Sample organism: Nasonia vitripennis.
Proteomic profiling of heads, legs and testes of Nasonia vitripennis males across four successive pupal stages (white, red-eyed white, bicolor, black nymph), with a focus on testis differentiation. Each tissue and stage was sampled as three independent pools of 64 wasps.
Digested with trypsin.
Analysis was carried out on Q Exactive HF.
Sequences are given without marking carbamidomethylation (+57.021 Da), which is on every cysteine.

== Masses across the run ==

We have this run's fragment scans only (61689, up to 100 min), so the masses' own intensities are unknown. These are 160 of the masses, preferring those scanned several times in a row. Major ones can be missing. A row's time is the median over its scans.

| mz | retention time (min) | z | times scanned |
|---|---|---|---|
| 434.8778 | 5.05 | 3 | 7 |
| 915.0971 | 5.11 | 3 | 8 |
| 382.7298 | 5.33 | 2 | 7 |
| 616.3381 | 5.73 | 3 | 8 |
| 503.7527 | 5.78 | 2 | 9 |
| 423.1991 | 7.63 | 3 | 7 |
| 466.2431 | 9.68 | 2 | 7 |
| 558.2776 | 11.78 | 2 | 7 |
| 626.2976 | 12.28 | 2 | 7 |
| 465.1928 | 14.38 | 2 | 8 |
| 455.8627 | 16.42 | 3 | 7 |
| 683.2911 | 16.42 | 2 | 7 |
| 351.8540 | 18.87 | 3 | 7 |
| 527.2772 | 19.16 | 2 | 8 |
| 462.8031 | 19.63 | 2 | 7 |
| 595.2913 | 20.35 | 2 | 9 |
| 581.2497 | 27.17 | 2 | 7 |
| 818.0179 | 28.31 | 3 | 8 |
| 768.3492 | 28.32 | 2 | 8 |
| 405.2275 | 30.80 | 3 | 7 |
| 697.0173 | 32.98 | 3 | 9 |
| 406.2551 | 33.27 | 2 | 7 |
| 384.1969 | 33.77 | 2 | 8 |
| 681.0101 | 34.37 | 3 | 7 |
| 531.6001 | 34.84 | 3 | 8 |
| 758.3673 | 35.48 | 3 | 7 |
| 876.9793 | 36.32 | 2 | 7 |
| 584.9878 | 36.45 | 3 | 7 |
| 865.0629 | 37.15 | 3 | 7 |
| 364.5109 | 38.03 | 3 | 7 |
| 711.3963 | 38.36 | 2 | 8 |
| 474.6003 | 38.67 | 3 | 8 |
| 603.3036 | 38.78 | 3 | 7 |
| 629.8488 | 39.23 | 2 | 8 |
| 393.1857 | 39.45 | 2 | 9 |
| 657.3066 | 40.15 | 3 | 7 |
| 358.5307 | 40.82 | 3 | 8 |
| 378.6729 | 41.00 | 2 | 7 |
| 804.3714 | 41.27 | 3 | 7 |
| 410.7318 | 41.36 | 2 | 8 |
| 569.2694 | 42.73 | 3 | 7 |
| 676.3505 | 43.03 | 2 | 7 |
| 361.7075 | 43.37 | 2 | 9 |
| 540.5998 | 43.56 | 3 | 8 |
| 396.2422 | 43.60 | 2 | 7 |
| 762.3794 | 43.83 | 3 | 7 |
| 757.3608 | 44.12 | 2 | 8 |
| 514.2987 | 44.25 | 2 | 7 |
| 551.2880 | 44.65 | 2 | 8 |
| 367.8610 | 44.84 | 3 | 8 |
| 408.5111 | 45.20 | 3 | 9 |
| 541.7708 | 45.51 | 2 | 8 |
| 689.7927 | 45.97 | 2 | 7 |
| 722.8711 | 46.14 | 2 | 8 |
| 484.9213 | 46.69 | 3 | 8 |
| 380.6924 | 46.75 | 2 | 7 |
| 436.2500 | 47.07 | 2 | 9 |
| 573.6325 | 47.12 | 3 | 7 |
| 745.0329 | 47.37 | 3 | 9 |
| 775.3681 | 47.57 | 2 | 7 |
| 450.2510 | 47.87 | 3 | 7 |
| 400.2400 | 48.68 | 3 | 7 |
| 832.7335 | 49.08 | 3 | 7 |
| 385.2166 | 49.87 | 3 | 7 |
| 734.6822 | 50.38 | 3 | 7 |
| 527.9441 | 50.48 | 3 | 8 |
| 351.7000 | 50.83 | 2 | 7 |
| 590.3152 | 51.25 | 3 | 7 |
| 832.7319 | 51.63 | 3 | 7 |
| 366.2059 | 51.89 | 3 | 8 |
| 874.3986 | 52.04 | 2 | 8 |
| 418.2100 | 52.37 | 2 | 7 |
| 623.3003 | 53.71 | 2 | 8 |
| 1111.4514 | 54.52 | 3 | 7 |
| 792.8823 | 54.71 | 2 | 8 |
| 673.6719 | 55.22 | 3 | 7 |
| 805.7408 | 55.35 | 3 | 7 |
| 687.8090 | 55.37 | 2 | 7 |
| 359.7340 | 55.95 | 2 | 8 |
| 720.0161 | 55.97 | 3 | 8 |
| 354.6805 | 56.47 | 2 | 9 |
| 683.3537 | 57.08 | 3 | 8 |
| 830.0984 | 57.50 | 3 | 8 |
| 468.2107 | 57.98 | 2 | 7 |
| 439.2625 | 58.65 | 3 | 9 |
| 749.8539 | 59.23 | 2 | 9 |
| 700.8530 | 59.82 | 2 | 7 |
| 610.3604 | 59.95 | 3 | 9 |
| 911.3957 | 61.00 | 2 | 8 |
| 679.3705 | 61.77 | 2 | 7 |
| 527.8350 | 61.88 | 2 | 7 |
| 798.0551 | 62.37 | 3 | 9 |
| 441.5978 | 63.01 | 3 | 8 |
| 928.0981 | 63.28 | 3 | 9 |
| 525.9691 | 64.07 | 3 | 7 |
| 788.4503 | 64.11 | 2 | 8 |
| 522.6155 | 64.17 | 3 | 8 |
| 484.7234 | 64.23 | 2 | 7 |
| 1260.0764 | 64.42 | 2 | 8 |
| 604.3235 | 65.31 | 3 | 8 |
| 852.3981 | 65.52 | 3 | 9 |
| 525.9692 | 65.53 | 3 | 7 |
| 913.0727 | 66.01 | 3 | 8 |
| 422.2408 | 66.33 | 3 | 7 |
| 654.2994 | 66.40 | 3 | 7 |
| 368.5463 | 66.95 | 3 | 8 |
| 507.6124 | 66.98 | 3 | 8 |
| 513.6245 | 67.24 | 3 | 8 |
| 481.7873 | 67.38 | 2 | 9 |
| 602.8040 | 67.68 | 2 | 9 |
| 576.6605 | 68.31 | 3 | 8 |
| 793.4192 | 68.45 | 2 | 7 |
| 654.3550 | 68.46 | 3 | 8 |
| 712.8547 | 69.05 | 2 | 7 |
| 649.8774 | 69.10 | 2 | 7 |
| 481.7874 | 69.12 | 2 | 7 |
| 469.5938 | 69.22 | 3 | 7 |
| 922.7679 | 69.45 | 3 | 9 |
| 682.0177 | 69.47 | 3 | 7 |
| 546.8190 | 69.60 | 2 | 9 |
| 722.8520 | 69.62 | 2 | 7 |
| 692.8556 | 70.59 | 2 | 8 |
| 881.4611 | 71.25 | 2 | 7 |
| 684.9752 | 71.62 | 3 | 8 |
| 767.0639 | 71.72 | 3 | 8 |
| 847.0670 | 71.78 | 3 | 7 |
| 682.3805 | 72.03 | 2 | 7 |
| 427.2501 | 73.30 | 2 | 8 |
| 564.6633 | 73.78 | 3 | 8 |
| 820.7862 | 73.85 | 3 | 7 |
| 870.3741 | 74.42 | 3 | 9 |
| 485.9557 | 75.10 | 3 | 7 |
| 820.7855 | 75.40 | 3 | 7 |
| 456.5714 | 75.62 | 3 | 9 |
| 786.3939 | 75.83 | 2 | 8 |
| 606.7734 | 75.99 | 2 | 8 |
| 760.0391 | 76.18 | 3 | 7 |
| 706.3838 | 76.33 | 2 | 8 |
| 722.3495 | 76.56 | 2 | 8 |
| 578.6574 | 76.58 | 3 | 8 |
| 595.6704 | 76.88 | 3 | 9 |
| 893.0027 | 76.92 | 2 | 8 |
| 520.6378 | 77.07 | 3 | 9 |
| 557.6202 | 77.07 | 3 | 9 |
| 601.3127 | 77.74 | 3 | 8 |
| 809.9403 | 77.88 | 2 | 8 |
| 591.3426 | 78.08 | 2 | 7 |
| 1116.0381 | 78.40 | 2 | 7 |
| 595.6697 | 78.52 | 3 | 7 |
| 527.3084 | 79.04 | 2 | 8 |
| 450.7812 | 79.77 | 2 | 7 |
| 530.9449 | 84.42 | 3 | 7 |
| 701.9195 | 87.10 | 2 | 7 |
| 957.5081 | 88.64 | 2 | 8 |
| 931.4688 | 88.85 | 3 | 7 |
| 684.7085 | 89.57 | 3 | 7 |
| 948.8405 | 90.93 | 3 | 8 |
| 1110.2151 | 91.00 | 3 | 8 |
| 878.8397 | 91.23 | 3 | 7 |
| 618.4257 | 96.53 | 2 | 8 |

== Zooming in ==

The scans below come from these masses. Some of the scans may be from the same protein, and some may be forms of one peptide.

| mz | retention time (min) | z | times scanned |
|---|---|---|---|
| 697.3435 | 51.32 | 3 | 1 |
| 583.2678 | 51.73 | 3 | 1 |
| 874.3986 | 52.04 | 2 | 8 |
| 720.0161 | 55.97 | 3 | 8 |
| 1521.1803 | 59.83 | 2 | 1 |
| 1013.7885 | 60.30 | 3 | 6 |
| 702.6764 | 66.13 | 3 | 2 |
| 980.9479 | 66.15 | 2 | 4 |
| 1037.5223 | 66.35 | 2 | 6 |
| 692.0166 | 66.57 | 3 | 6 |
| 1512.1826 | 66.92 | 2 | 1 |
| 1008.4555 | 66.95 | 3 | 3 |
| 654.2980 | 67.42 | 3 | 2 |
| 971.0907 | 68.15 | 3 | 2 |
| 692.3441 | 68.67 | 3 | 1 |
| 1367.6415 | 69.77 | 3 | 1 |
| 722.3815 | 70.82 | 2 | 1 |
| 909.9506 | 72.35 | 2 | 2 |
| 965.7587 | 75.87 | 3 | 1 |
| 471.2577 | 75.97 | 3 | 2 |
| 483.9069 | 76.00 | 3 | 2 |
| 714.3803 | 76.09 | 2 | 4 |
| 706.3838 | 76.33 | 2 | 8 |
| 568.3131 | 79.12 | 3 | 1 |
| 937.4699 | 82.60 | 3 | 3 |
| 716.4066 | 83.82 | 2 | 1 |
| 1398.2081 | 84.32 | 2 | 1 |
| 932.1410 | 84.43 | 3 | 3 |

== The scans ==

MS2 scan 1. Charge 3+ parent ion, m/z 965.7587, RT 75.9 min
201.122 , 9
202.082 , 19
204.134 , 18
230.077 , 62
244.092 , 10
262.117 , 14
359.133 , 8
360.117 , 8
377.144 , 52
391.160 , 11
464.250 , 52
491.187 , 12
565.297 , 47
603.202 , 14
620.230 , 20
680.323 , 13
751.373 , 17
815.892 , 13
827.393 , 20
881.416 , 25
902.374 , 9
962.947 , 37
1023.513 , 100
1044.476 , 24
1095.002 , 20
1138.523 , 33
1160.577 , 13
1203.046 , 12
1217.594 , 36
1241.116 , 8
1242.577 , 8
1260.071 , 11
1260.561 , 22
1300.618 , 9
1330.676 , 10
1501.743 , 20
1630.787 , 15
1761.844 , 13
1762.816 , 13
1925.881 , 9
Matched peaks:
204.13	y2 +GK
464.25	y4 +PY
565.30	y5 +T
680.32	y6 +D
827.39	y7 +F
1023.51	y9 +PV
1160.58	y10 +H
1217.59	y11 +G
1330.68	y12 +L
1501.74	y14 +GN
751.37	y14(2+)
1630.79	y15 +E
815.89	y15(2+)
881.42	y16(2+) +M
962.95	y17(2+) +Y
1044.48	y18(2+) +Y
1095.00	y19(2+) +T
1138.52	y20(2+) +S
1203.05	y21(2+) +E
1260.07	y22(2+) +N
230.08	b2 +ND
377.14	b3 +F
491.19	b4 +N
620.23	b5 +E
359.13	b3-H2O
360.12	b3-NH3
603.20	b5-NH3
202.08	a2
244.09	int NE
262.12	int FN
391.16	int FNE
Assignment: NDFNESTYYMEGNLGHPVFDTPYGK
Confidence: 99%
Other contenders: n/a

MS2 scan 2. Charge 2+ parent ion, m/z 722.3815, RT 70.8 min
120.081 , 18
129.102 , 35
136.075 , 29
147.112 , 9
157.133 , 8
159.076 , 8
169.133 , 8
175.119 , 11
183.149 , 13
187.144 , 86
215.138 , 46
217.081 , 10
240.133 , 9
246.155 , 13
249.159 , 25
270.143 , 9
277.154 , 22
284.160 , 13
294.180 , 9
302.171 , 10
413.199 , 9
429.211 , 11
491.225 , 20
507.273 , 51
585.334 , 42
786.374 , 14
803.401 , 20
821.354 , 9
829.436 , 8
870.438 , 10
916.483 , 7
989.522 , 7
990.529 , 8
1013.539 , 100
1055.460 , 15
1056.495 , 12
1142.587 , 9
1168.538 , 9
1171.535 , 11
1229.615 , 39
Matched peaks:
175.12	y1 +R
246.16	y2 +A
585.33	y5 +PIE
803.40	y6 +W[+31.9898]
916.48	y7 +I
1013.54	y8 +P
507.27	y8(2+)
1142.59	y9 +E
1229.62	y10 +S
215.14	b2 +TL
302.17	b3 +S
786.37	y6-NH3
284.16	b3-H2O
413.20	b4-H2O
187.14	a2
217.08	int SE
429.21	int PIW[+31.9898]
Assignment: TLSEPIW[+31.9898]PIEAR
Confidence: 90%
Other contenders: n/a

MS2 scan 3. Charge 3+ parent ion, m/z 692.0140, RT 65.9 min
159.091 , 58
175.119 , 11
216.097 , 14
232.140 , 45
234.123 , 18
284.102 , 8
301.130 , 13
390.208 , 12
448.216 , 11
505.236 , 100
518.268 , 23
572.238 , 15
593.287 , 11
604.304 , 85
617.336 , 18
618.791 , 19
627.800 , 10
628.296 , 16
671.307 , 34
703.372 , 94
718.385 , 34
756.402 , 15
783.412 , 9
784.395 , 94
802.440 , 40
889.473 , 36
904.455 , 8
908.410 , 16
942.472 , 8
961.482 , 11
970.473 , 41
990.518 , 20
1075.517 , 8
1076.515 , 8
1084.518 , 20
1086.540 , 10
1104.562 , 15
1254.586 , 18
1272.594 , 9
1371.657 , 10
Matched peaks:
175.12	y1 +R
232.14	y2 +G
448.22	y4 +TD
505.24	y5 +G
604.30	y6 +V
703.37	y7 +V
802.44	y8 +V
889.47	y9 +S
990.52	y10 +T
1104.56	y11 +N
572.24	b5
671.31	b6 +V
784.40	b7 +L
970.47	b8 +W
1084.52	b9 +N
593.29	b10(2+) +T
1272.59	b11 +S
1371.66	b12 +V
216.10	y4-NH3(2+)
1254.59	b11-H2O
627.80	b11-H2O(2+)
756.40	a7
942.47	a8
301.13	int WN
159.09	Imm-W
Assignment: DRNGEVLWNTSVVVGTDGR
Confidence: 99%
Other contenders: n/a

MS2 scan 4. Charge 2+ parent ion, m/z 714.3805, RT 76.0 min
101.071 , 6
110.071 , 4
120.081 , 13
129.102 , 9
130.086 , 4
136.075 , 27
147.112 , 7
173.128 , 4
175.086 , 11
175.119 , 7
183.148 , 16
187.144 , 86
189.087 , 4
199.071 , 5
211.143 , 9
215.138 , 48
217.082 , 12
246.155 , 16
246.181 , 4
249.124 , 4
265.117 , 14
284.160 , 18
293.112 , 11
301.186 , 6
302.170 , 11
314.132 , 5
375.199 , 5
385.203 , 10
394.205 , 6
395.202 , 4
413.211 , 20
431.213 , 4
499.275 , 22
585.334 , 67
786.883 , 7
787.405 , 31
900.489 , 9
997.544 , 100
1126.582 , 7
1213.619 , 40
Against scan 2, the neutral mass is about 16.00 Da lighter. The peaks in common include that scan's b2, b3, y1, y2 and y5. Moved by the same mass, divided by the ion's charge: scan 2's y6 to 787.41, y7 to 900.49, y8 to 997.54, y8(2+) to 499.28, y9 to 1126.58.
Matched peaks:
175.12	y1 +R
246.16	y2 +A
375.20	y3 +E
585.33	y5 +PI
787.41	y6 +W[+15.9949]
394.21	y6(2+)
900.49	y7 +I
997.54	y8 +P
499.28	y8(2+)
1126.58	y9 +E
1213.62	y10 +S
215.14	b2 +TL
302.17	b3 +S
431.21	b4 +E
385.20	y6-H2O(2+)
284.16	b3-H2O
187.14	a2
183.15	int PI-CO
189.09	int SE-CO
199.07	int SE-H2O
211.14	int PI
217.08	int SE
314.13	int SEP
Assignment: TLSEPIW[+15.9949]PIEAR
Confidence: 90%
Other contenders: n/a

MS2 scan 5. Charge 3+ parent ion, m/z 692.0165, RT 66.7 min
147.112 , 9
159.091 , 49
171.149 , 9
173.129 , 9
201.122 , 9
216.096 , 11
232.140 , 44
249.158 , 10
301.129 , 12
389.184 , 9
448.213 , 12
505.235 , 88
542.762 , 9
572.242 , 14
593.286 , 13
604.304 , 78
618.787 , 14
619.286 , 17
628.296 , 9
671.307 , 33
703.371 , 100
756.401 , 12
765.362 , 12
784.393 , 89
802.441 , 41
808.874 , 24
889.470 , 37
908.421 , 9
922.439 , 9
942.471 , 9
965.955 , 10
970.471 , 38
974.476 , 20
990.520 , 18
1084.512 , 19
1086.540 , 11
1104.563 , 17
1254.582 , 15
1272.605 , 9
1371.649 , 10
The same precursor as scan 3. Shared peaks include scan 3's y4, y5, y6, y7, y8, y9, y10 and y11.
Matched peaks:
232.14	y2 +GR
448.21	y4 +TD
505.24	y5 +G
604.30	y6 +V
703.37	y7 +V
802.44	y8 +V
889.47	y9 +S
990.52	y10 +T
1104.56	y11 +N
572.24	b5
671.31	b6 +V
784.39	b7 +L
970.47	b8 +W
1084.51	b9 +N
542.76	b9(2+)
593.29	b10(2+) +T
1272.61	b11 +S
1371.65	b12 +V
216.10	y4-NH3(2+)
1086.54	y11-H2O
1254.58	b11-H2O
756.40	a7
942.47	a8
301.13	int WN
159.09	Imm-W
Assignment: DRNGEVLWNTSVVVGTDGR
Confidence: 99%
Other contenders: n/a

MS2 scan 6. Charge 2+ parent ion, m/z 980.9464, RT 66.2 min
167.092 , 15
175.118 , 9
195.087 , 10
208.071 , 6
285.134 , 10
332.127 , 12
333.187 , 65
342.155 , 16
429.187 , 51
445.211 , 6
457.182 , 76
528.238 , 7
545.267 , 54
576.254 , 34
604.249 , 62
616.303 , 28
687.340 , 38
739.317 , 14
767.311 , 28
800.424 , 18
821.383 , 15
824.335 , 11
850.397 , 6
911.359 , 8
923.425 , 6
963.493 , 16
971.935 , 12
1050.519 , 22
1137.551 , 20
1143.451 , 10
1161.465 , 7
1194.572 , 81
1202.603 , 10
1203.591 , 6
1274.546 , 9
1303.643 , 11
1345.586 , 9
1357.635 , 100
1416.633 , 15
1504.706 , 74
Matched peaks:
175.12	y1 +R
333.19	y3 +GT
545.27	y5 +PD
616.30	y6 +A
687.34	y7 +A
800.42	y8 +I
963.49	y9 +Y
1050.52	y10 +S
1137.55	y11 +S
1194.57	y12 +G
1357.64	y13 +Y
1504.71	y14 +F
821.38	y15(2+) +H
923.43	y17(2+) +FG
457.18	b4
604.25	b5 +F
767.31	b6 +Y
824.34	b7 +G
911.36	b8 +S
1161.47	b10 +SY
1274.55	b11 +I
1345.59	b12 +A
528.24	y5-NH3
1143.45	b10-H2O
429.19	a4
576.25	a5
739.32	a6
971.94	p-H2O(2+)
167.09	int GH-CO
195.09	int GH
285.13	int HF
342.16	int FGH
Assignment: DFGHFYGSSYIAAPDGTR
Confidence: 99%
Other contenders: n/a

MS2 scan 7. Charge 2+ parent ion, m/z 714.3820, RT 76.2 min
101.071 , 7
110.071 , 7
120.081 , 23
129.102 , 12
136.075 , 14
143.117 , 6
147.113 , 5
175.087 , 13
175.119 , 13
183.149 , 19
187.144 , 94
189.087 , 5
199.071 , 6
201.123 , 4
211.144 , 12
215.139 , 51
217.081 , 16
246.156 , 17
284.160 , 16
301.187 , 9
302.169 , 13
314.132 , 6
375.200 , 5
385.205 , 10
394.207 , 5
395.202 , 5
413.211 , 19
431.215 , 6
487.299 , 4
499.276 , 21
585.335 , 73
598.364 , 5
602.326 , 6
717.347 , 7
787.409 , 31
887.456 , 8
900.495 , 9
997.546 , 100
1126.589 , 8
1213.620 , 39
The same precursor as scan 4 and at about the same time. The peaks in common include scan 4's y5, y6, y6(2+), y7, y8, y8(2+), y9 and y10.
Matched peaks:
175.12	y1 +R
246.16	y2 +A
375.20	y3 +E
585.34	y5 +PI
787.41	y6 +W[+15.9949]
394.21	y6(2+)
900.50	y7 +I
997.55	y8 +P
499.28	y8(2+)
1126.59	y9 +E
1213.62	y10 +S
215.14	b2 +TL
302.17	b3 +S
431.22	b4 +E
385.21	y6-H2O(2+)
284.16	b3-H2O
187.14	a2
183.15	int PI-CO
189.09	int SE-CO
199.07	int SE-H2O
201.12	int LS
211.14	int PI
217.08	int SE
314.13	int SEP
Assignment: TLSEPIW[+15.9949]PIEAR
Confidence: 75%
Other contenders: n/a

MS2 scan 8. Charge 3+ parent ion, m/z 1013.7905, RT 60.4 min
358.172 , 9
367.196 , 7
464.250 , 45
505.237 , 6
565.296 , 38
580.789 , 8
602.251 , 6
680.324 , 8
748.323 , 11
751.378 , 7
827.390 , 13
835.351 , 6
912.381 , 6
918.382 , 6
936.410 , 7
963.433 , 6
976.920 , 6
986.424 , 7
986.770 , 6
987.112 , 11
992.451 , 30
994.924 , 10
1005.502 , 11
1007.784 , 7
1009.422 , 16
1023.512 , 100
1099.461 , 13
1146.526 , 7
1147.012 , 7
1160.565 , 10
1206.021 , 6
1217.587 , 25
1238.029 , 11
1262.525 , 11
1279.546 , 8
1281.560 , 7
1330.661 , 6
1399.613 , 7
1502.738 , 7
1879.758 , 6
Relative to scan 1, this peptide measures about 144.10 Da heavier. Recurring here: that scan's y5, y6, y7, y9, y10, y11, y12 and y14(2+).
Matched peaks:
367.20	y3 +YGK
464.25	y4 +P
565.30	y5 +T
680.32	y6 +D
827.39	y7 +F
1023.51	y9 +PV
1160.57	y10 +H
580.79	y10(2+)
1217.59	y11 +G
1330.66	y12 +L
751.38	y14(2+) +GN
1146.53	y20(2+)
358.17	b3 +KND
505.24	b4 +F
748.32	b6 +NE
835.35	b7 +S
936.41	b8 +T
1099.46	b9 +Y
1262.53	b10 +Y
1879.76	b16
1238.03	b21(2+)
1005.50	y9-H2O
602.25	b5-NH3
918.38	b8-H2O
1279.55	b22-H2O(2+)
992.45	p-CH4SO(3+)
1007.78	p-H2O(3+)
Assignment: KNDFNESTYYM[+15.9949]EGNLGHPVFDTPYGK
Confidence: 99%
Other contenders: n/a

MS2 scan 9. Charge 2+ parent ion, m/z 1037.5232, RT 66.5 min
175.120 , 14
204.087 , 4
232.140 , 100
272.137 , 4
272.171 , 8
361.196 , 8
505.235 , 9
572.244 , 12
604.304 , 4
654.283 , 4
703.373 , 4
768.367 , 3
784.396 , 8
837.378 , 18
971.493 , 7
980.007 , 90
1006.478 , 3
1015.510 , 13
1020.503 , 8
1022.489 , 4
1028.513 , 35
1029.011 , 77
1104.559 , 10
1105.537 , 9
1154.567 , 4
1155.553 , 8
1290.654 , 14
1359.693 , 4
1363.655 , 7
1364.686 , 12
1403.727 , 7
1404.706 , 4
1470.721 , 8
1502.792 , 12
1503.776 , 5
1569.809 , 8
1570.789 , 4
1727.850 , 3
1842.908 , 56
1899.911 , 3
Same neutral mass as scan 5, at another charge and at about the same time. The peaks in common include scan 5's b5, b7, y2, y5, y6, y7 and y11.
Matched peaks:
175.12	y1 +R
232.14	y2 +G
505.24	y5 +GTD
604.30	y6 +V
703.37	y7 +V
1104.56	y11
1290.65	y12 +W
1403.73	y13 +L
1502.79	y14 +V
980.01	y18(2+)
272.14	b2 +DR
572.24	b5 +NGE
784.40	b7 +VL
1470.72	b13
1569.81	b14 +V
1727.85	b16 +GT
1842.91	b17 +D
1899.91	b18 +G
971.49	y18-NH3(2+)
654.28	b6-NH3
1028.51	p-H2O(2+)
1029.01	p-NH3(2+)
Assignment: DRNGEVLWNTSVVVGTDGR
Confidence: 99%
Other contenders: n/a

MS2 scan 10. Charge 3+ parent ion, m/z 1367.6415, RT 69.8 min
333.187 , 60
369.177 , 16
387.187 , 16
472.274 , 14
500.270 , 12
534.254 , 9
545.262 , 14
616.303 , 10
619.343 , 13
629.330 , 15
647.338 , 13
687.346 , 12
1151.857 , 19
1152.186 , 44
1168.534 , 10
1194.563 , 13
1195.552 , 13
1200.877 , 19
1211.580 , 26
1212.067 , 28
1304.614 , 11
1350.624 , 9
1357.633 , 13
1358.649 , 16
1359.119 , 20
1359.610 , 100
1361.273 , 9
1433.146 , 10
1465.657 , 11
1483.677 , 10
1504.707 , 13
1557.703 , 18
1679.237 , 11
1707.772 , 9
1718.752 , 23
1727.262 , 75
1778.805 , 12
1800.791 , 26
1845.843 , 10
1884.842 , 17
Matched peaks:
333.19	y3 +GTR
545.26	y5 +PD
616.30	y6 +A
687.35	y7 +A
1194.56	y12
1357.63	y13 +Y
1504.71	y14 +F
1845.84	y17 +FGH
1211.58	y22(2+)
1433.15	y27(2+)
1483.68	y28(2+) +T
1727.26	y32(2+)
1800.79	y33(2+) +F
387.19	b4
500.27	b5 +I
647.34	b6 +F
1718.75	y32-NH3(2+)
369.18	b4-H2O
629.33	b6-H2O
1304.61	b12-H2O
472.27	a5
619.34	a6
1361.27	p-H2O(3+)
Assignment: VGTEIFPNEFTSGNGQPAHRDFGHFYGSSYIAAPDGTR as its M+1 isotope
Confidence: 75%
Other contenders: VGTEIFPNEFTSGN[+0.9840]GQPAHRDFGHFYGSSYIAAPDGTR (confidence 10%); VGTEIFPN[+0.9840]EFTSGNGQPAHRDFGHFYGSSYIAAPDGTR (confidence 5%)
The 1 Da shift has two readings: isotope or deamidation.

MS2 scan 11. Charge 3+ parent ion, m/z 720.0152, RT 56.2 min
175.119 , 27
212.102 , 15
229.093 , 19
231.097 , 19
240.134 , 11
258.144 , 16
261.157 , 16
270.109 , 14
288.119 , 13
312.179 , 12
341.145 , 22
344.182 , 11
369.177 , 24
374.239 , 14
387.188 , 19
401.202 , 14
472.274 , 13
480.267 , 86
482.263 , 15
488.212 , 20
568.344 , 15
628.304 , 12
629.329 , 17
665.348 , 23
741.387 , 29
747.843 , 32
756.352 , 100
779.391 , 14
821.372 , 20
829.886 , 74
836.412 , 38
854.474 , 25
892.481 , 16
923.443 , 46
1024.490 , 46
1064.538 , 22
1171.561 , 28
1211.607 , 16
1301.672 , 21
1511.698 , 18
Matched peaks:
175.12	y1 +R
312.18	y2 +H
480.27	y4 +PA
665.35	y6 +GQ
779.39	y7 +N
836.41	y8 +G
923.44	y9 +S
1024.49	y10 +T
1171.56	y11 +F
1511.70	y14 +PNE
756.35	y14(2+)
829.89	y15(2+) +F
258.14	b3 +VGT
387.19	b4 +E
747.84	y14-NH3(2+)
821.37	y15-NH3(2+)
240.13	b3-H2O
369.18	b4-H2O
482.26	b5-H2O
629.33	b6-H2O
212.10	int PN
229.09	int GNG
231.10	int TE
261.16	int IF
270.11	int GTE-H2O
288.12	int GTE
341.15	int PNE
344.18	int TEI
401.20	int GTEI
488.21	int FPNE
Assignment: VGTEIFPNEFTSGNGQPAHR
Confidence: 99%
Other contenders: n/a

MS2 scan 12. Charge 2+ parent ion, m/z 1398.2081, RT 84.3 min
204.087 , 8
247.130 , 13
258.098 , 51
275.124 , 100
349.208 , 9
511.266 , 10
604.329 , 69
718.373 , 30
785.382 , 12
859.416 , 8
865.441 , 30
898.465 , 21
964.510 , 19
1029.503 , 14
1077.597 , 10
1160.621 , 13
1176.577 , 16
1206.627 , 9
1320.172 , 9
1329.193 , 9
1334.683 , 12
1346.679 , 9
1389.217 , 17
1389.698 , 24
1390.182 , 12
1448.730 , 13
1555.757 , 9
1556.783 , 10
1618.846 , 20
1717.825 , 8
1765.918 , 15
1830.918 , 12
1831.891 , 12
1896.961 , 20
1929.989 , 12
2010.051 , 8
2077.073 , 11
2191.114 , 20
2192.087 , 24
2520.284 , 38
Matched peaks:
349.21	y3 +TTK
604.33	y6 +PSA
718.37	y7 +N
865.44	y8 +F
964.51	y9 +V
1077.60	y10 +I
1206.63	y11 +E
1334.68	y13 +GA
1448.73	y14 +N
1618.85	y16 +GL
1765.92	y17 +F
1896.96	y18 +M
2010.05	y19 +I
2520.28	y23
1329.19	y24(2+) +H
275.12	b2 +HH
785.38	b6
898.47	b7 +I
1029.50	b8 +M
1176.58	b9 +F
1346.68	b11 +GL
1717.83	b15
859.42	b15(2+)
1830.92	b16 +I
1929.99	b17 +V
2077.07	b18 +F
2191.11	b19 +N
1320.17	y24-H2O(2+)
247.13	a2
1389.22	p-NH3(2+)
511.27	int PLNW
Assignment: HHPLNWIMFGLNGAEIVFNPSATTK as its M+1 isotope
Confidence: 99%
Other contenders: n/a

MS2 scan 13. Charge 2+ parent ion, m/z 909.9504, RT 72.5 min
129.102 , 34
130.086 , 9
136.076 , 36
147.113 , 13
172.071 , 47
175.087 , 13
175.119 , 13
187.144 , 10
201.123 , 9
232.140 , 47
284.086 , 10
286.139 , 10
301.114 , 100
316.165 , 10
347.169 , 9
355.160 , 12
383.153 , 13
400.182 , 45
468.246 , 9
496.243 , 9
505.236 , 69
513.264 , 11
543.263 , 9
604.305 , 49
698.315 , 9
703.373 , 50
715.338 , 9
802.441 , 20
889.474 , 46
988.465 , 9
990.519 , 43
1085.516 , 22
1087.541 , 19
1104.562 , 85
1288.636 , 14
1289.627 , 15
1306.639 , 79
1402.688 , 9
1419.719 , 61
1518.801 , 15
Compared with scan 3, the neutral mass is about 255.13 Da lighter. Shared peaks include scan 3's y2, y5, y6, y7, y8, y9, y10 and y11. Moved by the same mass: scan 3's b8 to 715.34 (b6 here).
Matched peaks:
175.12	y1 +R
232.14	y2 +G
347.17	y3 +D
505.24	y5 +GT
604.31	y6 +V
703.37	y7 +V
802.44	y8 +V
889.47	y9 +S
990.52	y10 +T
1104.56	y11 +N
1306.64	y12 +W[+15.9949]
1419.72	y13 +L
1518.80	y14 +V
172.07	b2 +NG
301.11	b3 +E
400.18	b4 +V
513.26	b5 +L
715.34	b6 +W[+15.9949]
1087.54	y11-NH3
1288.64	y12-H2O
1402.69	y13-NH3
284.09	b3-NH3
383.15	b4-NH3
496.24	b5-NH3
698.32	b6-NH3
286.14	int GEV
316.17	int LW[+15.9949]
Assignment: NGEVLW[+15.9949]NTSVVVGTDGR
Confidence: 90%
Other contenders: n/a

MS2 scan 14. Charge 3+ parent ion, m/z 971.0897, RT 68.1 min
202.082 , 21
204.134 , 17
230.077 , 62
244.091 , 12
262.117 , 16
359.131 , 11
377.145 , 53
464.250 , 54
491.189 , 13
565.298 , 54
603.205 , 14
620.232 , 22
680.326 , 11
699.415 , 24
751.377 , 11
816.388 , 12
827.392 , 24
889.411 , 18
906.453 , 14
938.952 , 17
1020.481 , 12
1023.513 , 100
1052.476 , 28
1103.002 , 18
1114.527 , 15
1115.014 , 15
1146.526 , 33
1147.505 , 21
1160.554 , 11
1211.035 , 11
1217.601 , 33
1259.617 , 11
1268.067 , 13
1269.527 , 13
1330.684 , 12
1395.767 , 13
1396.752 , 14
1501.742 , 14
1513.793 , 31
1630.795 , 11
Relative to scan 1, this peptide measures about 15.99 Da heavier. Recurring here: that scan's y6, y7, y9, y11, y12, y14, y14(2+) and y15. Moved by the same mass, divided by the ion's charge: scan 1's y16(2+) to 889.41, y18(2+) to 1052.48, y19(2+) to 1103.00, y20(2+) to 1146.53, y21(2+) to 1211.04.
Matched peaks:
204.13	y2 +GK
464.25	y4 +PY
565.30	y5 +T
680.33	y6 +D
827.39	y7 +F
1023.51	y9 +PV
1217.60	y11 +GH
1330.68	y12 +L
1501.74	y14 +GN
751.38	y14(2+)
1630.80	y15 +E
889.41	y16(2+) +M[+15.9949]
1052.48	y18(2+) +YY
1103.00	y19(2+) +T
1146.53	y20(2+) +S
1211.04	y21(2+) +E
1268.07	y22(2+) +N
230.08	b2 +ND
377.15	b3 +F
491.19	b4 +N
620.23	b5 +E
1020.48	y18-CH4SO(2+)
359.13	b3-H2O
603.21	b5-NH3
202.08	a2
244.09	int NE
262.12	int FN
Assignment: NDFNESTYYM[+15.9949]EGNLGHPVFDTPYGK
Confidence: 99%
Other contenders: n/a

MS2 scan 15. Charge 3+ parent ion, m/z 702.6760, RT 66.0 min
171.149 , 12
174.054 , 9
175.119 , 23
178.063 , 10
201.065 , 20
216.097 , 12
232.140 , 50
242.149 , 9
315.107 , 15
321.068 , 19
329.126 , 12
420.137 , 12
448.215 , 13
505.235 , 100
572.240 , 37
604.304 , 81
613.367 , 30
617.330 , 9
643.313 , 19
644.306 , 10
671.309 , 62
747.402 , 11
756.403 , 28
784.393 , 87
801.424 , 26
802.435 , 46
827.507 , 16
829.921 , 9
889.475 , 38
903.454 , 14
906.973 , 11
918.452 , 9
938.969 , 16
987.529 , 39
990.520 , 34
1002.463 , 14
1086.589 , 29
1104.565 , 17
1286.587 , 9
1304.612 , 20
Compared with scan 9, this peptide measures about 31.97 Da heavier. The peaks in common include scan 9's b5, b7, y1, y2, y5, y6 and y11.
Matched peaks:
175.12	y1 +R
232.14	y2 +G
448.22	y4 +TD
505.24	y5 +G
604.30	y6 +V
802.44	y8 +VV
889.48	y9 +S
990.52	y10 +T
1104.57	y11 +N
572.24	b5
671.31	b6 +V
784.39	b7 +L
1002.46	b8 +W[+31.9898]
216.10	y4-NH3(2+)
643.31	a6
756.40	a7
Assignment: DRNGEVLW[+31.9898]NTSVVVGTDGR
Confidence: 90%
Other contenders: n/a

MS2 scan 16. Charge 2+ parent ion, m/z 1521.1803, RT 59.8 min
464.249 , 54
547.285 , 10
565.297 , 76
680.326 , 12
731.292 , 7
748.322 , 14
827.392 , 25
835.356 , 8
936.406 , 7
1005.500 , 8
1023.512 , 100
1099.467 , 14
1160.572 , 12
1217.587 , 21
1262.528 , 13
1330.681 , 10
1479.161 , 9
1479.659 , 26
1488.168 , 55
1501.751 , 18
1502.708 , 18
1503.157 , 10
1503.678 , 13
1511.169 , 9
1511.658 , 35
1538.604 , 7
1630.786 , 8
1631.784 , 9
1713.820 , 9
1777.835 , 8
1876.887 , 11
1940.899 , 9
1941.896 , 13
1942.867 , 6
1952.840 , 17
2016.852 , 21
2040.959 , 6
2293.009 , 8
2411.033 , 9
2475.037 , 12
Matched peaks:
464.25	y4
565.30	y5 +T
680.33	y6 +D
827.39	y7 +F
1023.51	y9 +PV
1160.57	y10 +H
1217.59	y11 +G
1330.68	y12 +L
1501.75	y14 +GN
1630.79	y15 +E
1777.84	y16 +M[+15.9949]
1940.90	y17 +Y
748.32	b6
835.36	b7 +S
936.41	b8 +T
1099.47	b9 +Y
1262.53	b10 +Y
1538.60	b12 +M[+15.9949]E
2016.85	b17
2475.04	b21
547.29	y5-H2O
1005.50	y9-H2O
1713.82	y16-CH4SO
1876.89	y17-CH4SO
731.29	b6-NH3
1952.84	b17-CH4SO
1488.17	p-CH4SO(2+)
1511.17	p-H2O(2+)
1511.66	p-NH3(2+)
1631.78	y15 iso1
1941.90	y17 iso1
Assignment: KNDFNESTYYM[+15.9949]EGNLGHPVFDTPYGK as its M+2 isotope
Confidence: 99%
Other contenders: n/a

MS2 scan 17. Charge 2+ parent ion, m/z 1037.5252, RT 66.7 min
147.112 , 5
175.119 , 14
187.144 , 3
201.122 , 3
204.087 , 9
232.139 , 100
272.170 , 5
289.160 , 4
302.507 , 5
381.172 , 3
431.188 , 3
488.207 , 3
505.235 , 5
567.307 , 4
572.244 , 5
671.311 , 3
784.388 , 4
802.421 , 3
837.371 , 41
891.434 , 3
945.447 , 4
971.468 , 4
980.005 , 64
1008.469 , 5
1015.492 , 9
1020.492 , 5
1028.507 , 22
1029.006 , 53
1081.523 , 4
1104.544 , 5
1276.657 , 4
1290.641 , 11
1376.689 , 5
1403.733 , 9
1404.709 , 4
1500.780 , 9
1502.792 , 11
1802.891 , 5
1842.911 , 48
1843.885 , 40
The same precursor as scan 9 and at about the same time. Recurring here: that scan's y1, y2, y5, y11, y12, y13, y14 and y18(2+).
Matched peaks:
175.12	y1 +R
232.14	y2 +G
505.24	y5 +GTD
1104.54	y11
1290.64	y12 +W
1403.73	y13 +L
1502.79	y14 +V
1802.89	y17 +NGE
980.01	y18(2+) +R
572.24	b5
671.31	b6 +V
784.39	b7 +L
1842.91	b17
431.19	y4-NH3
488.21	y5-NH3
1028.51	p-H2O(2+)
1029.01	p-NH3(2+)
Assignment: DRNGEVLWNTSVVVGTDGR
Confidence: 90%
Other contenders: n/a

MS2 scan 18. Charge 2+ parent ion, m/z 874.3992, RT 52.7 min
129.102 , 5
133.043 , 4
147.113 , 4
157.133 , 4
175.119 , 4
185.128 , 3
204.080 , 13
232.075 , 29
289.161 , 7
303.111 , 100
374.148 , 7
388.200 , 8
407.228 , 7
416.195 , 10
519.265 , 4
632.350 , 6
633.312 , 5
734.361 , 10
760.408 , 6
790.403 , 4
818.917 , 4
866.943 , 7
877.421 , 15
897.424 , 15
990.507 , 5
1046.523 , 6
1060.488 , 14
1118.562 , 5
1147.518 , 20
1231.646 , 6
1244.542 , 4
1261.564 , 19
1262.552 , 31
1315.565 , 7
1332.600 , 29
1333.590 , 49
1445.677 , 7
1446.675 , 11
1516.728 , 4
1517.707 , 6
Matched peaks:
175.12	y1 +R
289.16	y2 +N
633.31	y5 +CAI
734.36	y6 +T
897.42	y7 +Y
1060.49	y8 +Y
1147.52	y9 +S
1261.56	y10 +N
1332.60	y11 +A
1445.68	y12 +I
1516.73	y13 +A
232.08	b2 +CA
303.11	b3 +A
416.20	b4 +I
1244.54	y10-NH3
1315.57	y11-NH3
133.04	a1
204.08	a2
388.20	a4
157.13	int AI-CO
185.13	int AI
1446.68	y12 iso1
Assignment: CAAIANSYYTCAINR
Confidence: 99%
Other contenders: n/a

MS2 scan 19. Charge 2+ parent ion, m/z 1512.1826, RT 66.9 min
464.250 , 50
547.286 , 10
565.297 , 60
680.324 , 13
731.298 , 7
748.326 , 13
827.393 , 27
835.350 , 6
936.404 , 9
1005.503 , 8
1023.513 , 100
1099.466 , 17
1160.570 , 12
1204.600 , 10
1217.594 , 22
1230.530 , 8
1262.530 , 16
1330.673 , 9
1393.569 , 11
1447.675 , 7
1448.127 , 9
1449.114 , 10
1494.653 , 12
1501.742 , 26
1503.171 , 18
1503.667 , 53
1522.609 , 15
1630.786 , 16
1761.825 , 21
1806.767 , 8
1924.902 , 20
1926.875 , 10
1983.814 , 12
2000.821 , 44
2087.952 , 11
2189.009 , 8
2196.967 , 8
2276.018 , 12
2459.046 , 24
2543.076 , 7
Relative to scan 8, the neutral mass is about 16.00 Da lighter. Shared peaks include that scan's y4, y5, y6, y7, y9, y10, y11 and y12.
Matched peaks:
464.25	y4
565.30	y5 +T
680.32	y6 +D
827.39	y7 +F
1023.51	y9 +PV
1160.57	y10 +H
1217.59	y11 +G
1330.67	y12 +L
1501.74	y14 +GN
1630.79	y15 +E
1761.83	y16 +M
1924.90	y17 +Y
2087.95	y18 +Y
2189.01	y19 +T
2276.02	y20 +S
1448.13	y25(2+)
748.33	b6
835.35	b7 +S
936.40	b8 +T
1099.47	b9 +Y
1262.53	b10 +Y
1393.57	b11 +M
1522.61	b12 +E
1806.77	b15 +GNL
2196.97	b19
2459.05	b21 +FD
547.29	y5-H2O
1005.50	y9-H2O
731.30	b6-NH3
1983.81	b17-NH3
2543.08	b22-NH3
1503.17	p-H2O(2+)
1503.67	p-NH3(2+)
Assignment: KNDFNESTYYMEGNLGHPVFDTPYGK
Confidence: 99%
Other contenders: n/a

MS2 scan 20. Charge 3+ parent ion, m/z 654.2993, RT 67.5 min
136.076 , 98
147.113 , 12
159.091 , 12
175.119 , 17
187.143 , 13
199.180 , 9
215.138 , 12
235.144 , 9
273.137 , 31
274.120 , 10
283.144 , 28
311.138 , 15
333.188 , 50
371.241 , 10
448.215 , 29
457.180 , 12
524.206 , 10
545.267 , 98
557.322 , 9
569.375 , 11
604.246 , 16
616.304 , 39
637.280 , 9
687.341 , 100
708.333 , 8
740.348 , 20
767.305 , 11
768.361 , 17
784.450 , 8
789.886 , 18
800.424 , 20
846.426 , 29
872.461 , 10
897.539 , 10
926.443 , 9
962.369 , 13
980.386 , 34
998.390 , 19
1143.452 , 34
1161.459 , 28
The same neutral mass as scan 6, in a different charge state. The peaks in common include scan 6's b5, b10, y1, y3, y5, y6, y7 and y8.
Matched peaks:
175.12	y1 +R
333.19	y3 +GT
448.22	y4 +D
545.27	y5 +P
273.14	y5(2+)
616.30	y6 +A
687.34	y7 +A
800.42	y8 +I
457.18	b4
604.25	b5 +F
998.39	b9
1161.46	b10 +Y
980.39	b9-H2O
1143.45	b10-H2O
283.14	int FY-CO
311.14	int FY
136.08	Imm-Y
Assignment: DFGHFYGSSYIAAPDGTR
Confidence: 99%
Other contenders: n/a

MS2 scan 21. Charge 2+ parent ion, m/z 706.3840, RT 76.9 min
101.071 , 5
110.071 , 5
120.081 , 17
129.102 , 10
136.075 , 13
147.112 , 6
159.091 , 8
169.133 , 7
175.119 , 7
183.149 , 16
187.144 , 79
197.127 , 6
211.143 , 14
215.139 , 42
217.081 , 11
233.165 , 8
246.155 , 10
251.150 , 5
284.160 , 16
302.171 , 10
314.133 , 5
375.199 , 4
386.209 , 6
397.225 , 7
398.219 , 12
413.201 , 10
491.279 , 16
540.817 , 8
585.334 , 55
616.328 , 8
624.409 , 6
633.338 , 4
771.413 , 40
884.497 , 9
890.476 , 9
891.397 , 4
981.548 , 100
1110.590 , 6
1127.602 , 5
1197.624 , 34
Relative to scan 4, the neutral mass is about 15.99 Da lighter. The peaks in common include scan 4's b2, b3, y1, y2, y3 and y5. Moved by the same mass, divided by the ion's charge: that scan's y6 to 771.41, y6(2+) to 386.21, y7 to 884.50, y8 to 981.55, y8(2+) to 491.28.
Matched peaks:
175.12	y1 +R
246.16	y2 +A
375.20	y3 +E
585.33	y5 +PI
771.41	y6 +W
386.21	y6(2+)
884.50	y7 +I
981.55	y8 +P
491.28	y8(2+)
1110.59	y9 +E
1197.62	y10 +S
215.14	b2 +TL
302.17	b3 +S
197.13	b2-H2O
284.16	b3-H2O
413.20	b4-H2O
187.14	a2
183.15	int PI-CO
211.14	int PI
217.08	int SE
314.13	int SEP
397.23	int PIW
159.09	Imm-W
Assignment: TLSEPIWPIEAR
Confidence: 99%
Other contenders: n/a

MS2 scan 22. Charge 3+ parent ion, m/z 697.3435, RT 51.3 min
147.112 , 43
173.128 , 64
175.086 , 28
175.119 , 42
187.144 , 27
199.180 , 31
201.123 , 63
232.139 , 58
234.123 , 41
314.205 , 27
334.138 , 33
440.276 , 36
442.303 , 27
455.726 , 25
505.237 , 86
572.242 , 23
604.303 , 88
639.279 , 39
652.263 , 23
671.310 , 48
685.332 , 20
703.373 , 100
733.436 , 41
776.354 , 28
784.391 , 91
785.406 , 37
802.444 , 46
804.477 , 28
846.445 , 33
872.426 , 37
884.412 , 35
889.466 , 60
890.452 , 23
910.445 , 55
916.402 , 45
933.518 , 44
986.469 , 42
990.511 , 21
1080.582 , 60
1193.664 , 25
Relative to scan 17, this peptide measures about 15.97 Da heavier. Recurring here: that scan's b5, b6, b7, y1, y2 and y5.
Matched peaks:
175.12	y1 +R
232.14	y2 +G
505.24	y5 +GTD
604.30	y6 +V
703.37	y7 +V
802.44	y8 +V
889.47	y9 +S
990.51	y10 +T
572.24	b5
671.31	b6 +V
784.39	b7 +L
986.47	b8 +W[+15.9949]
872.43	b16(2+)
785.41	y8-NH3
685.33	b12-H2O(2+)
Assignment: DRNGEVLW[+15.9949]NTSVVVGTDGR
Confidence: 75%
Other contenders: n/a

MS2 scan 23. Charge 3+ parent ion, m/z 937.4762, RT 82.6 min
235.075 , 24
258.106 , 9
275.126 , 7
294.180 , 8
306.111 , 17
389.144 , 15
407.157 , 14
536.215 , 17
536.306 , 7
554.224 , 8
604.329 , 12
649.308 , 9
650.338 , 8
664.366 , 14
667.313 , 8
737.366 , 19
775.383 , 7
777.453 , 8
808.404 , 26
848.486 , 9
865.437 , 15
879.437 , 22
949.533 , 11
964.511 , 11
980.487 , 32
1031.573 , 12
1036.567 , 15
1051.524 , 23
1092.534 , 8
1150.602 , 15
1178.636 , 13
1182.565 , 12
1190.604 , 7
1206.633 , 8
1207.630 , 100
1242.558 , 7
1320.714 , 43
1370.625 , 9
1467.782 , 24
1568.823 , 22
Matched peaks:
604.33	y6
865.44	y8 +FN
964.51	y9 +V
1206.63	y11 +EI
275.13	b2 +HH
Assignment: HHPLNWIM[+15.9949]FGLNGAEIVFNPSATTK
Confidence: 60%
Other contenders: n/a
Probable second peptide in the scan: EKLCYVALDFEQEMATAASSSSLEK/3 at m/z 936.44, with y6 650.34, y7 737.37, y8 808.40, y9 879.44, y10 980.49, y11 1051.52, b9 1092.53, y12 1182.57

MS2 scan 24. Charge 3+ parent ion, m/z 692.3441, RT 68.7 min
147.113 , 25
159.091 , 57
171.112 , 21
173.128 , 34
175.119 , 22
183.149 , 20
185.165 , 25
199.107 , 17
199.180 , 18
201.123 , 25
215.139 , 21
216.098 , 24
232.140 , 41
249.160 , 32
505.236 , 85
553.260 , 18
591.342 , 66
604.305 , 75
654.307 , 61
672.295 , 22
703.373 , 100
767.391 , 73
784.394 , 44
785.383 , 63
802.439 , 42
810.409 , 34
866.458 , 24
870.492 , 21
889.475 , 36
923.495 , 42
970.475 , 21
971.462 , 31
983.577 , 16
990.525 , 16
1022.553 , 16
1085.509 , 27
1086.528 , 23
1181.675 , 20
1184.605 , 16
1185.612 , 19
Compared with scan 17, this peptide measures about 0.97 Da heavier. Shared peaks include scan 17's y1, y2 and y5. Shifted by that mass: that scan's b6 to 672.30.
Matched peaks:
175.12	y1 +R
232.14	y2 +G
505.24	y5 +GTD
604.31	y6 +V
703.37	y7 +V
802.44	y8 +V
889.48	y9 +S
990.53	y10 +T
672.30	b6
785.38	b7 +L
971.46	b8 +W
1085.51	b9 +N
216.10	y4-NH3(2+)
159.09	Imm-W
Assignment: DRN[+0.9840]GEVLWNTSVVVGTDGR
Confidence: 90%
Other contenders: n/a

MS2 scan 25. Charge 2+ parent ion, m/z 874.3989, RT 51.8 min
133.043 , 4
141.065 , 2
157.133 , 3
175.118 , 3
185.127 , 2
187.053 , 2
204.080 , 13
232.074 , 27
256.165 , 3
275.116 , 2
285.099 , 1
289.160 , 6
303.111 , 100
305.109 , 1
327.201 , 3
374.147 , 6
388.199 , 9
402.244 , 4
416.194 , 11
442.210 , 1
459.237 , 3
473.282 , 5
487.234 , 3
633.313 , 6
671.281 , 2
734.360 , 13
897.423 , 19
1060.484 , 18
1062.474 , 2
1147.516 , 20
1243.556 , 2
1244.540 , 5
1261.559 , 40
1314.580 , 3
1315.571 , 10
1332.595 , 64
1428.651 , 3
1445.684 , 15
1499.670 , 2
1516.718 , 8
The same precursor as scan 18. The peaks in common include scan 18's y6, y7, y8, y9, y10, y11, y12 and y13.
Matched peaks:
175.12	y1 +R
289.16	y2 +N
402.24	y3 +I
473.28	y4 +A
633.31	y5 +C
734.36	y6 +T
897.42	y7 +Y
1060.48	y8 +Y
1147.52	y9 +S
1261.56	y10 +N
1332.60	y11 +A
1445.68	y12 +I
1516.72	y13 +A
232.07	b2 +CA
303.11	b3 +A
416.19	b4 +I
487.23	b5 +A
1243.56	y10-H2O
1244.54	y10-NH3
1314.58	y11-H2O
1315.57	y11-NH3
1428.65	y12-NH3
285.10	b3-H2O
671.28	b7-NH3
133.04	a1
204.08	a2
275.12	a3
388.20	a4
459.24	a5
157.13	int AI-CO
185.13	int AI
256.17	int AAI
327.20	int AAIA
Assignment: CAAIANSYYTCAINR
Confidence: 99%
Other contenders: n/a

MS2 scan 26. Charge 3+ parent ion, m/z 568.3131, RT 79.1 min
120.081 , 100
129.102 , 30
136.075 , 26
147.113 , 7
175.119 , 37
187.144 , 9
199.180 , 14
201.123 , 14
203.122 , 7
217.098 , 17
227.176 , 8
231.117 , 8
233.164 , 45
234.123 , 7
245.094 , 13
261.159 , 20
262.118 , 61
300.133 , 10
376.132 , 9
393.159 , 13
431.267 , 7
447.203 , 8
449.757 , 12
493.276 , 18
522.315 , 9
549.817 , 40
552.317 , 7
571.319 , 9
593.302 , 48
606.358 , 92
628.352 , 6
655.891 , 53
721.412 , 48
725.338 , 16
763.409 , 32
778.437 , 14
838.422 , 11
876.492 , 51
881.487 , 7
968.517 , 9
Matched peaks:
175.12	y1 +R
449.76	y7(2+)
493.28	y8(2+) +S
549.82	y9(2+) +I
606.36	y10(2+) +I
655.89	y11(2+) +V
721.41	y12(2+) +M
778.44	y13(2+) +N
262.12	b2 +FN
393.16	b3 +M
881.49	y7-NH3
968.52	y8-NH3
245.09	b2-NH3
376.13	b3-NH3
234.12	a2
199.18	int II-CO
201.12	int IS
203.12	int MV-CO
227.18	int II
231.12	int MV
120.08	Imm-F
Assignment: FNMVIISPILERDR
Confidence: 99%
Other contenders: n/a
Probable second peptide in the scan: FILGLPTYGR/2 at m/z 568.83, with b2 261.16, b4 431.27, y5 593.30, y7 763.41, y8 876.49

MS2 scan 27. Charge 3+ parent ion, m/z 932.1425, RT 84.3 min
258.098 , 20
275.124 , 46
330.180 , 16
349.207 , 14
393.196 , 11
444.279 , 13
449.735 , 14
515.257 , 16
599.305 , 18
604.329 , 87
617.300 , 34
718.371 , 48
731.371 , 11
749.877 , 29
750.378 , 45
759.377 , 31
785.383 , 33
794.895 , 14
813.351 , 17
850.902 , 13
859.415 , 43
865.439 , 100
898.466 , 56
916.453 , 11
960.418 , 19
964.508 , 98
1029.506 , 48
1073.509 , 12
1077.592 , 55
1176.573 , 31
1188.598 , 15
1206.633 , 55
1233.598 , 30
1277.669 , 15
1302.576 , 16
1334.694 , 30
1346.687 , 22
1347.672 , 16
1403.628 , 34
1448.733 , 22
Matched peaks:
349.21	y3 +TTK
604.33	y6 +PSA
718.37	y7 +N
865.44	y8 +F
964.51	y9 +V
1077.59	y10 +I
1206.63	y11 +E
1277.67	y12 +A
1334.69	y13 +G
1448.73	y14 +N
275.12	b2 +HH
599.31	b5 +PLN
785.38	b6 +W
393.20	b6(2+)
898.47	b7 +I
449.74	b7(2+)
1029.51	b8 +M
515.26	b8(2+)
1176.57	b9 +F
1233.60	b10 +G
617.30	b10(2+)
1346.69	b11 +L
759.38	b13(2+) +NG
794.90	b14(2+) +A
859.42	b15(2+) +E
850.90	b15-NH3(2+)
Assignment: HHPLNWIMFGLNGAEIVFNPSATTK
Confidence: 99%
Other contenders: n/a

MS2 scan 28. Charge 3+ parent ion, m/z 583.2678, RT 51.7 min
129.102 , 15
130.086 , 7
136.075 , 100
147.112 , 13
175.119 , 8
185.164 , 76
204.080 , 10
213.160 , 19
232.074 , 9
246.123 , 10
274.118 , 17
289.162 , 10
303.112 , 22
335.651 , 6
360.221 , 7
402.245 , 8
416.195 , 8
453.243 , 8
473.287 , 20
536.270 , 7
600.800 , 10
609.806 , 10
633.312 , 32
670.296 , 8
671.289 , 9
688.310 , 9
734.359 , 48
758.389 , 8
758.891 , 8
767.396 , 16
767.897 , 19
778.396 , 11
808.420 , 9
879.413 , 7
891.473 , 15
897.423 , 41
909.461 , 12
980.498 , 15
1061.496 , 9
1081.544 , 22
Same neutral mass as scan 25, in a different charge state and at about the same time. Recurring here: scan 25's b4, y1, y2, y3, y4, y5, y6 and y7.
Matched peaks:
175.12	y1 +R
289.16	y2 +N
402.25	y3 +I
473.29	y4 +A
633.31	y5 +C
734.36	y6 +T
897.42	y7 +Y
232.07	b2 +CA
303.11	b3 +A
416.20	b4 +I
688.31	b7 +ANS
879.41	y7-H2O
670.30	b7-H2O
204.08	a2
136.08	Imm-Y
Assignment: CAAIANSYYTCAINR
Confidence: 99%
Other contenders: n/a
Probable second peptide in the scan: LVTTLHTATGYDLNVK/3 at m/z 582.65, with y1 147.11, b2 213.16, y3 360.22, y7 808.42, y8 909.46, y9 980.50, y10 1081.54

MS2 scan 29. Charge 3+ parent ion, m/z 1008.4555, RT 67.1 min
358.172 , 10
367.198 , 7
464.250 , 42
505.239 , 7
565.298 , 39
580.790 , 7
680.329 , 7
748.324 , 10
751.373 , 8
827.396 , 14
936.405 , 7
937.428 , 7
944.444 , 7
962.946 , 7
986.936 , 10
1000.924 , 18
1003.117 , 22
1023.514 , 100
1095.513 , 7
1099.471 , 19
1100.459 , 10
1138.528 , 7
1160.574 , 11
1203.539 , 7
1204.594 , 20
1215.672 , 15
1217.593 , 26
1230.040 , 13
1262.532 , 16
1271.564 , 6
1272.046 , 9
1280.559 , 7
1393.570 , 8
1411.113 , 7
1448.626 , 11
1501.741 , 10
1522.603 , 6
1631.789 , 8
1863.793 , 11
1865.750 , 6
Same neutral mass as scan 19, in a different charge state and at about the same time. The peaks in common include scan 19's y4, y5, y6, y7, y9, y10, y11 and y14.
Matched peaks:
367.20	y3 +YGK
464.25	y4 +P
565.30	y5 +T
680.33	y6 +D
827.40	y7 +F
1023.51	y9 +PV
1160.57	y10 +H
580.79	y10(2+)
1217.59	y11 +G
1501.74	y14 +GNL
751.37	y14(2+)
962.95	y17(2+) +YME
1138.53	y20(2+) +STY
358.17	b3 +KND
505.24	b4 +F
748.32	b6 +NE
936.41	b8 +ST
1099.47	b9 +Y
1262.53	b10 +Y
1393.57	b11 +M
1522.60	b12 +E
1863.79	b16
1000.92	b17(2+) +H
1230.04	b21(2+)
1280.56	b22(2+) +T
1271.56	b22-H2O(2+)
1272.05	b22-NH3(2+)
Assignment: KNDFNESTYYMEGNLGHPVFDTPYGK
Confidence: 99%
Other contenders: n/a

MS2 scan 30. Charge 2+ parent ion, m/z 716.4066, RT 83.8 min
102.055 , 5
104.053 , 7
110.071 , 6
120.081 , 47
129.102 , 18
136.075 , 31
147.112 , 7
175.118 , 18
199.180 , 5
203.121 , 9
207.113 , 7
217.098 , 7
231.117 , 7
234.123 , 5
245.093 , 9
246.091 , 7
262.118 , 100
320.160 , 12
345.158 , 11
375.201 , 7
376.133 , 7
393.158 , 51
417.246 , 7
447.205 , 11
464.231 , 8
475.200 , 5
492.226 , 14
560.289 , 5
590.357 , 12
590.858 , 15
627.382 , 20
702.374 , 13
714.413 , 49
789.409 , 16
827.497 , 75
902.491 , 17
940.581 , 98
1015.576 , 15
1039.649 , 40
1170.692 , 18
Compared with scan 26, this peptide measures about 271.12 Da lighter. Shared peaks include that scan's b2, b3 and y1.
Matched peaks:
175.12	y1 +R
417.25	y3 +LE
627.38	y5 +PI
714.41	y6 +S
827.50	y7 +I
940.58	y8 +I
1039.65	y9 +V
1170.69	y10 +M
262.12	b2 +FN
393.16	b3 +M
492.23	b4 +V
245.09	b2-NH3
376.13	b3-NH3
475.20	b4-NH3
234.12	a2
464.23	a4
203.12	int MV-CO
231.12	int MV
246.09	int NM
345.16	int NMV
102.06	Imm-E
104.05	Imm-M
120.08	Imm-F
Assignment: FNMVIISPILER
Confidence: 99%
Other contenders: n/a

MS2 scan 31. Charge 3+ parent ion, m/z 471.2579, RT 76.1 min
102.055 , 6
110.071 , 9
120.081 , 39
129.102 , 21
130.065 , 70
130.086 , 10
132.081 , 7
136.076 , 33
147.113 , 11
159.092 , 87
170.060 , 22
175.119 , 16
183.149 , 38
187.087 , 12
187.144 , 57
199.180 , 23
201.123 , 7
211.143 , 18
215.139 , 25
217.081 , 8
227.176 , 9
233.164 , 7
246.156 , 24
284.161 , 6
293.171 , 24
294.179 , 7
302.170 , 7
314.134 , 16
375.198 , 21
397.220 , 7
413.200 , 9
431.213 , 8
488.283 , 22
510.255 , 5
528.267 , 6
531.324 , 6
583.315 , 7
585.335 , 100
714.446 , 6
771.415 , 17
Same neutral mass as scan 21, in a different charge state. The peaks in common include scan 21's b2, b3, y1, y2, y3, y5 and y6.
Matched peaks:
175.12	y1 +R
246.16	y2 +A
375.20	y3 +E
488.28	y4 +I
585.34	y5 +P
293.17	y5(2+)
771.42	y6 +W
215.14	b2 +TL
302.17	b3 +S
431.21	b4 +E
528.27	b5 +P
284.16	b3-H2O
413.20	b4-H2O
510.26	b5-H2O
187.14	a2
183.15	int PI-CO
201.12	int LS
211.14	int PI
217.08	int SE
314.13	int SEP
397.22	int PIW
102.06	Imm-E
159.09	Imm-W
Assignment: TLSEPIWPIEAR
Confidence: 99%
Other contenders: n/a

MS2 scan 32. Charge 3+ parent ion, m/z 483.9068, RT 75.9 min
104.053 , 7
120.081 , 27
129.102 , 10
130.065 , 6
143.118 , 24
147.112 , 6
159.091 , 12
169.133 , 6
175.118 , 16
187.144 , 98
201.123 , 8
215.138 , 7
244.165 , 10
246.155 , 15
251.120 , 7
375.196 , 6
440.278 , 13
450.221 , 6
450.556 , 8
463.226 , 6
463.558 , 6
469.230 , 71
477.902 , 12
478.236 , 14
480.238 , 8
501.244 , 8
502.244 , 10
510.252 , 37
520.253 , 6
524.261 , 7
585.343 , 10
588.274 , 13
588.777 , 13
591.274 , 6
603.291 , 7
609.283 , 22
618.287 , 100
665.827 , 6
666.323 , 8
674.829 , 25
Relative to scan 21, this peptide measures about 37.95 Da heavier. Recurring here: that scan's b2, y1, y2 and y3.
Matched peaks:
175.12	y1 +R
246.16	y2 +A
375.20	y3 +E
618.29	y10(2+)
674.83	y11(2+) +L
450.22	y11(3+)
215.14	b2 +TL
609.28	y10-H2O(2+)
665.83	y11-H2O(2+)
666.32	y11-NH3(2+)
187.14	a2
477.90	p-H2O(3+)
201.12	int LS
159.09	Imm-W
450.56	y11(3+) iso1
478.24	p-H2O(3+) iso1
Assignment: TLSEPIWPIEAR, carrying a calcium ion in place of two protons (+37.947 Da) at an undetermined site
Confidence: 90%
Other contenders: n/a

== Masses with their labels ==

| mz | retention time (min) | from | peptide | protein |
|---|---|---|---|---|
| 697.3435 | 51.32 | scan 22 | DRNGEVLW[+15.9949]NTSVVVGTDGR (uncertain) | Beta-ureidopropionase (A0A7M7G229), if the peptide is right |
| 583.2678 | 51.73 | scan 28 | CAAIANSYYTCAINR | Beta-ureidopropionase (A0A7M7G229) |
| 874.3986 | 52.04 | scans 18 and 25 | CAAIANSYYTCAINR | Beta-ureidopropionase (A0A7M7G229) |
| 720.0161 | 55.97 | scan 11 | VGTEIFPNEFTSGNGQPAHR | Beta-ureidopropionase (A0A7M7G229) |
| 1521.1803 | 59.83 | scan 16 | KNDFNESTYYM[+15.9949]EGNLGHPVFDTPYGK as its M+2 isotope | Beta-ureidopropionase (A0A7M7G229) |
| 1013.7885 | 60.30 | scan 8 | KNDFNESTYYM[+15.9949]EGNLGHPVFDTPYGK | Beta-ureidopropionase (A0A7M7G229) |
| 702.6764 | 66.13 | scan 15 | DRNGEVLW[+31.9898]NTSVVVGTDGR | Beta-ureidopropionase (A0A7M7G229) |
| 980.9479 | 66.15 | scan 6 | DFGHFYGSSYIAAPDGTR | Beta-ureidopropionase (A0A7M7G229) |
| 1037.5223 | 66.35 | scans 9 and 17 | DRNGEVLWNTSVVVGTDGR | Beta-ureidopropionase (A0A7M7G229) |
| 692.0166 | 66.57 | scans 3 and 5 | DRNGEVLWNTSVVVGTDGR | Beta-ureidopropionase (A0A7M7G229) |
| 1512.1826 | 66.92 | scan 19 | KNDFNESTYYMEGNLGHPVFDTPYGK | Beta-ureidopropionase (A0A7M7G229) |
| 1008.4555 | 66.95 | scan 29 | KNDFNESTYYMEGNLGHPVFDTPYGK | Beta-ureidopropionase (A0A7M7G229) |
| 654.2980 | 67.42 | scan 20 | DFGHFYGSSYIAAPDGTR | Beta-ureidopropionase (A0A7M7G229) |
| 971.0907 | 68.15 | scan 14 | NDFNESTYYM[+15.9949]EGNLGHPVFDTPYGK | Beta-ureidopropionase (A0A7M7G229) |
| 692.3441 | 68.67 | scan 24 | DRN[+0.9840]GEVLWNTSVVVGTDGR | Beta-ureidopropionase (A0A7M7G229) |
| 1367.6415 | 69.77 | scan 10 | VGTEIFPNEFTSGNGQPAHRDFGHFYGSSYIAAPDGTR as its M+1 isotope (uncertain) | Beta-ureidopropionase (A0A7M7G229) |
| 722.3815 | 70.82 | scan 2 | TLSEPIW[+31.9898]PIEAR | Beta-ureidopropionase (A0A7M7G229) |
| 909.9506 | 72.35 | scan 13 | NGEVLW[+15.9949]NTSVVVGTDGR | Beta-ureidopropionase (A0A7M7G229) |
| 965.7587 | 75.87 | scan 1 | NDFNESTYYMEGNLGHPVFDTPYGK | Beta-ureidopropionase (A0A7M7G229) |
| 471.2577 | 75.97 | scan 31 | TLSEPIWPIEAR | Beta-ureidopropionase (A0A7M7G229) |
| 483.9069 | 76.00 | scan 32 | TLSEPIWPIEAR plus a calcium ion in place of two protons (+37.947 Da), site not determined | Beta-ureidopropionase (A0A7M7G229) |
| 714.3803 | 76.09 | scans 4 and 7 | TLSEPIW[+15.9949]PIEAR | Beta-ureidopropionase (A0A7M7G229) |
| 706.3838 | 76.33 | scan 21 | TLSEPIWPIEAR | Beta-ureidopropionase (A0A7M7G229) |
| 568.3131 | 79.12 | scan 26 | FNMVIISPILERDR | Beta-ureidopropionase (A0A7M7G229) |
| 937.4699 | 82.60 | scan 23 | HHPLNWIM[+15.9949]FGLNGAEIVFNPSATTK (uncertain) | Beta-ureidopropionase (A0A7M7G229), if the peptide is right |
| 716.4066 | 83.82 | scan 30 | FNMVIISPILER | Beta-ureidopropionase (A0A7M7G229) |
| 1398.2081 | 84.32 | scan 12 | HHPLNWIMFGLNGAEIVFNPSATTK as its M+1 isotope | Beta-ureidopropionase (A0A7M7G229) |
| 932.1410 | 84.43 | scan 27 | HHPLNWIMFGLNGAEIVFNPSATTK | Beta-ureidopropionase (A0A7M7G229) |

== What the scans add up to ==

- Scans 1, 2, 3, 4, 5, 6, 8, 9, 10, 11, 12, 13, 14, 15, 16, 17, 18, 19, 20, 21, 24, 25, 26, 27, 28, 29, 30, 31 and 32: 12 peptides of Beta-ureidopropionase (100114526, A0A7M7G229). These scans cover residues 163-193, 206-231 and 241-330 of its 388 residues. Scans 7, 22 and 23 may belong here too.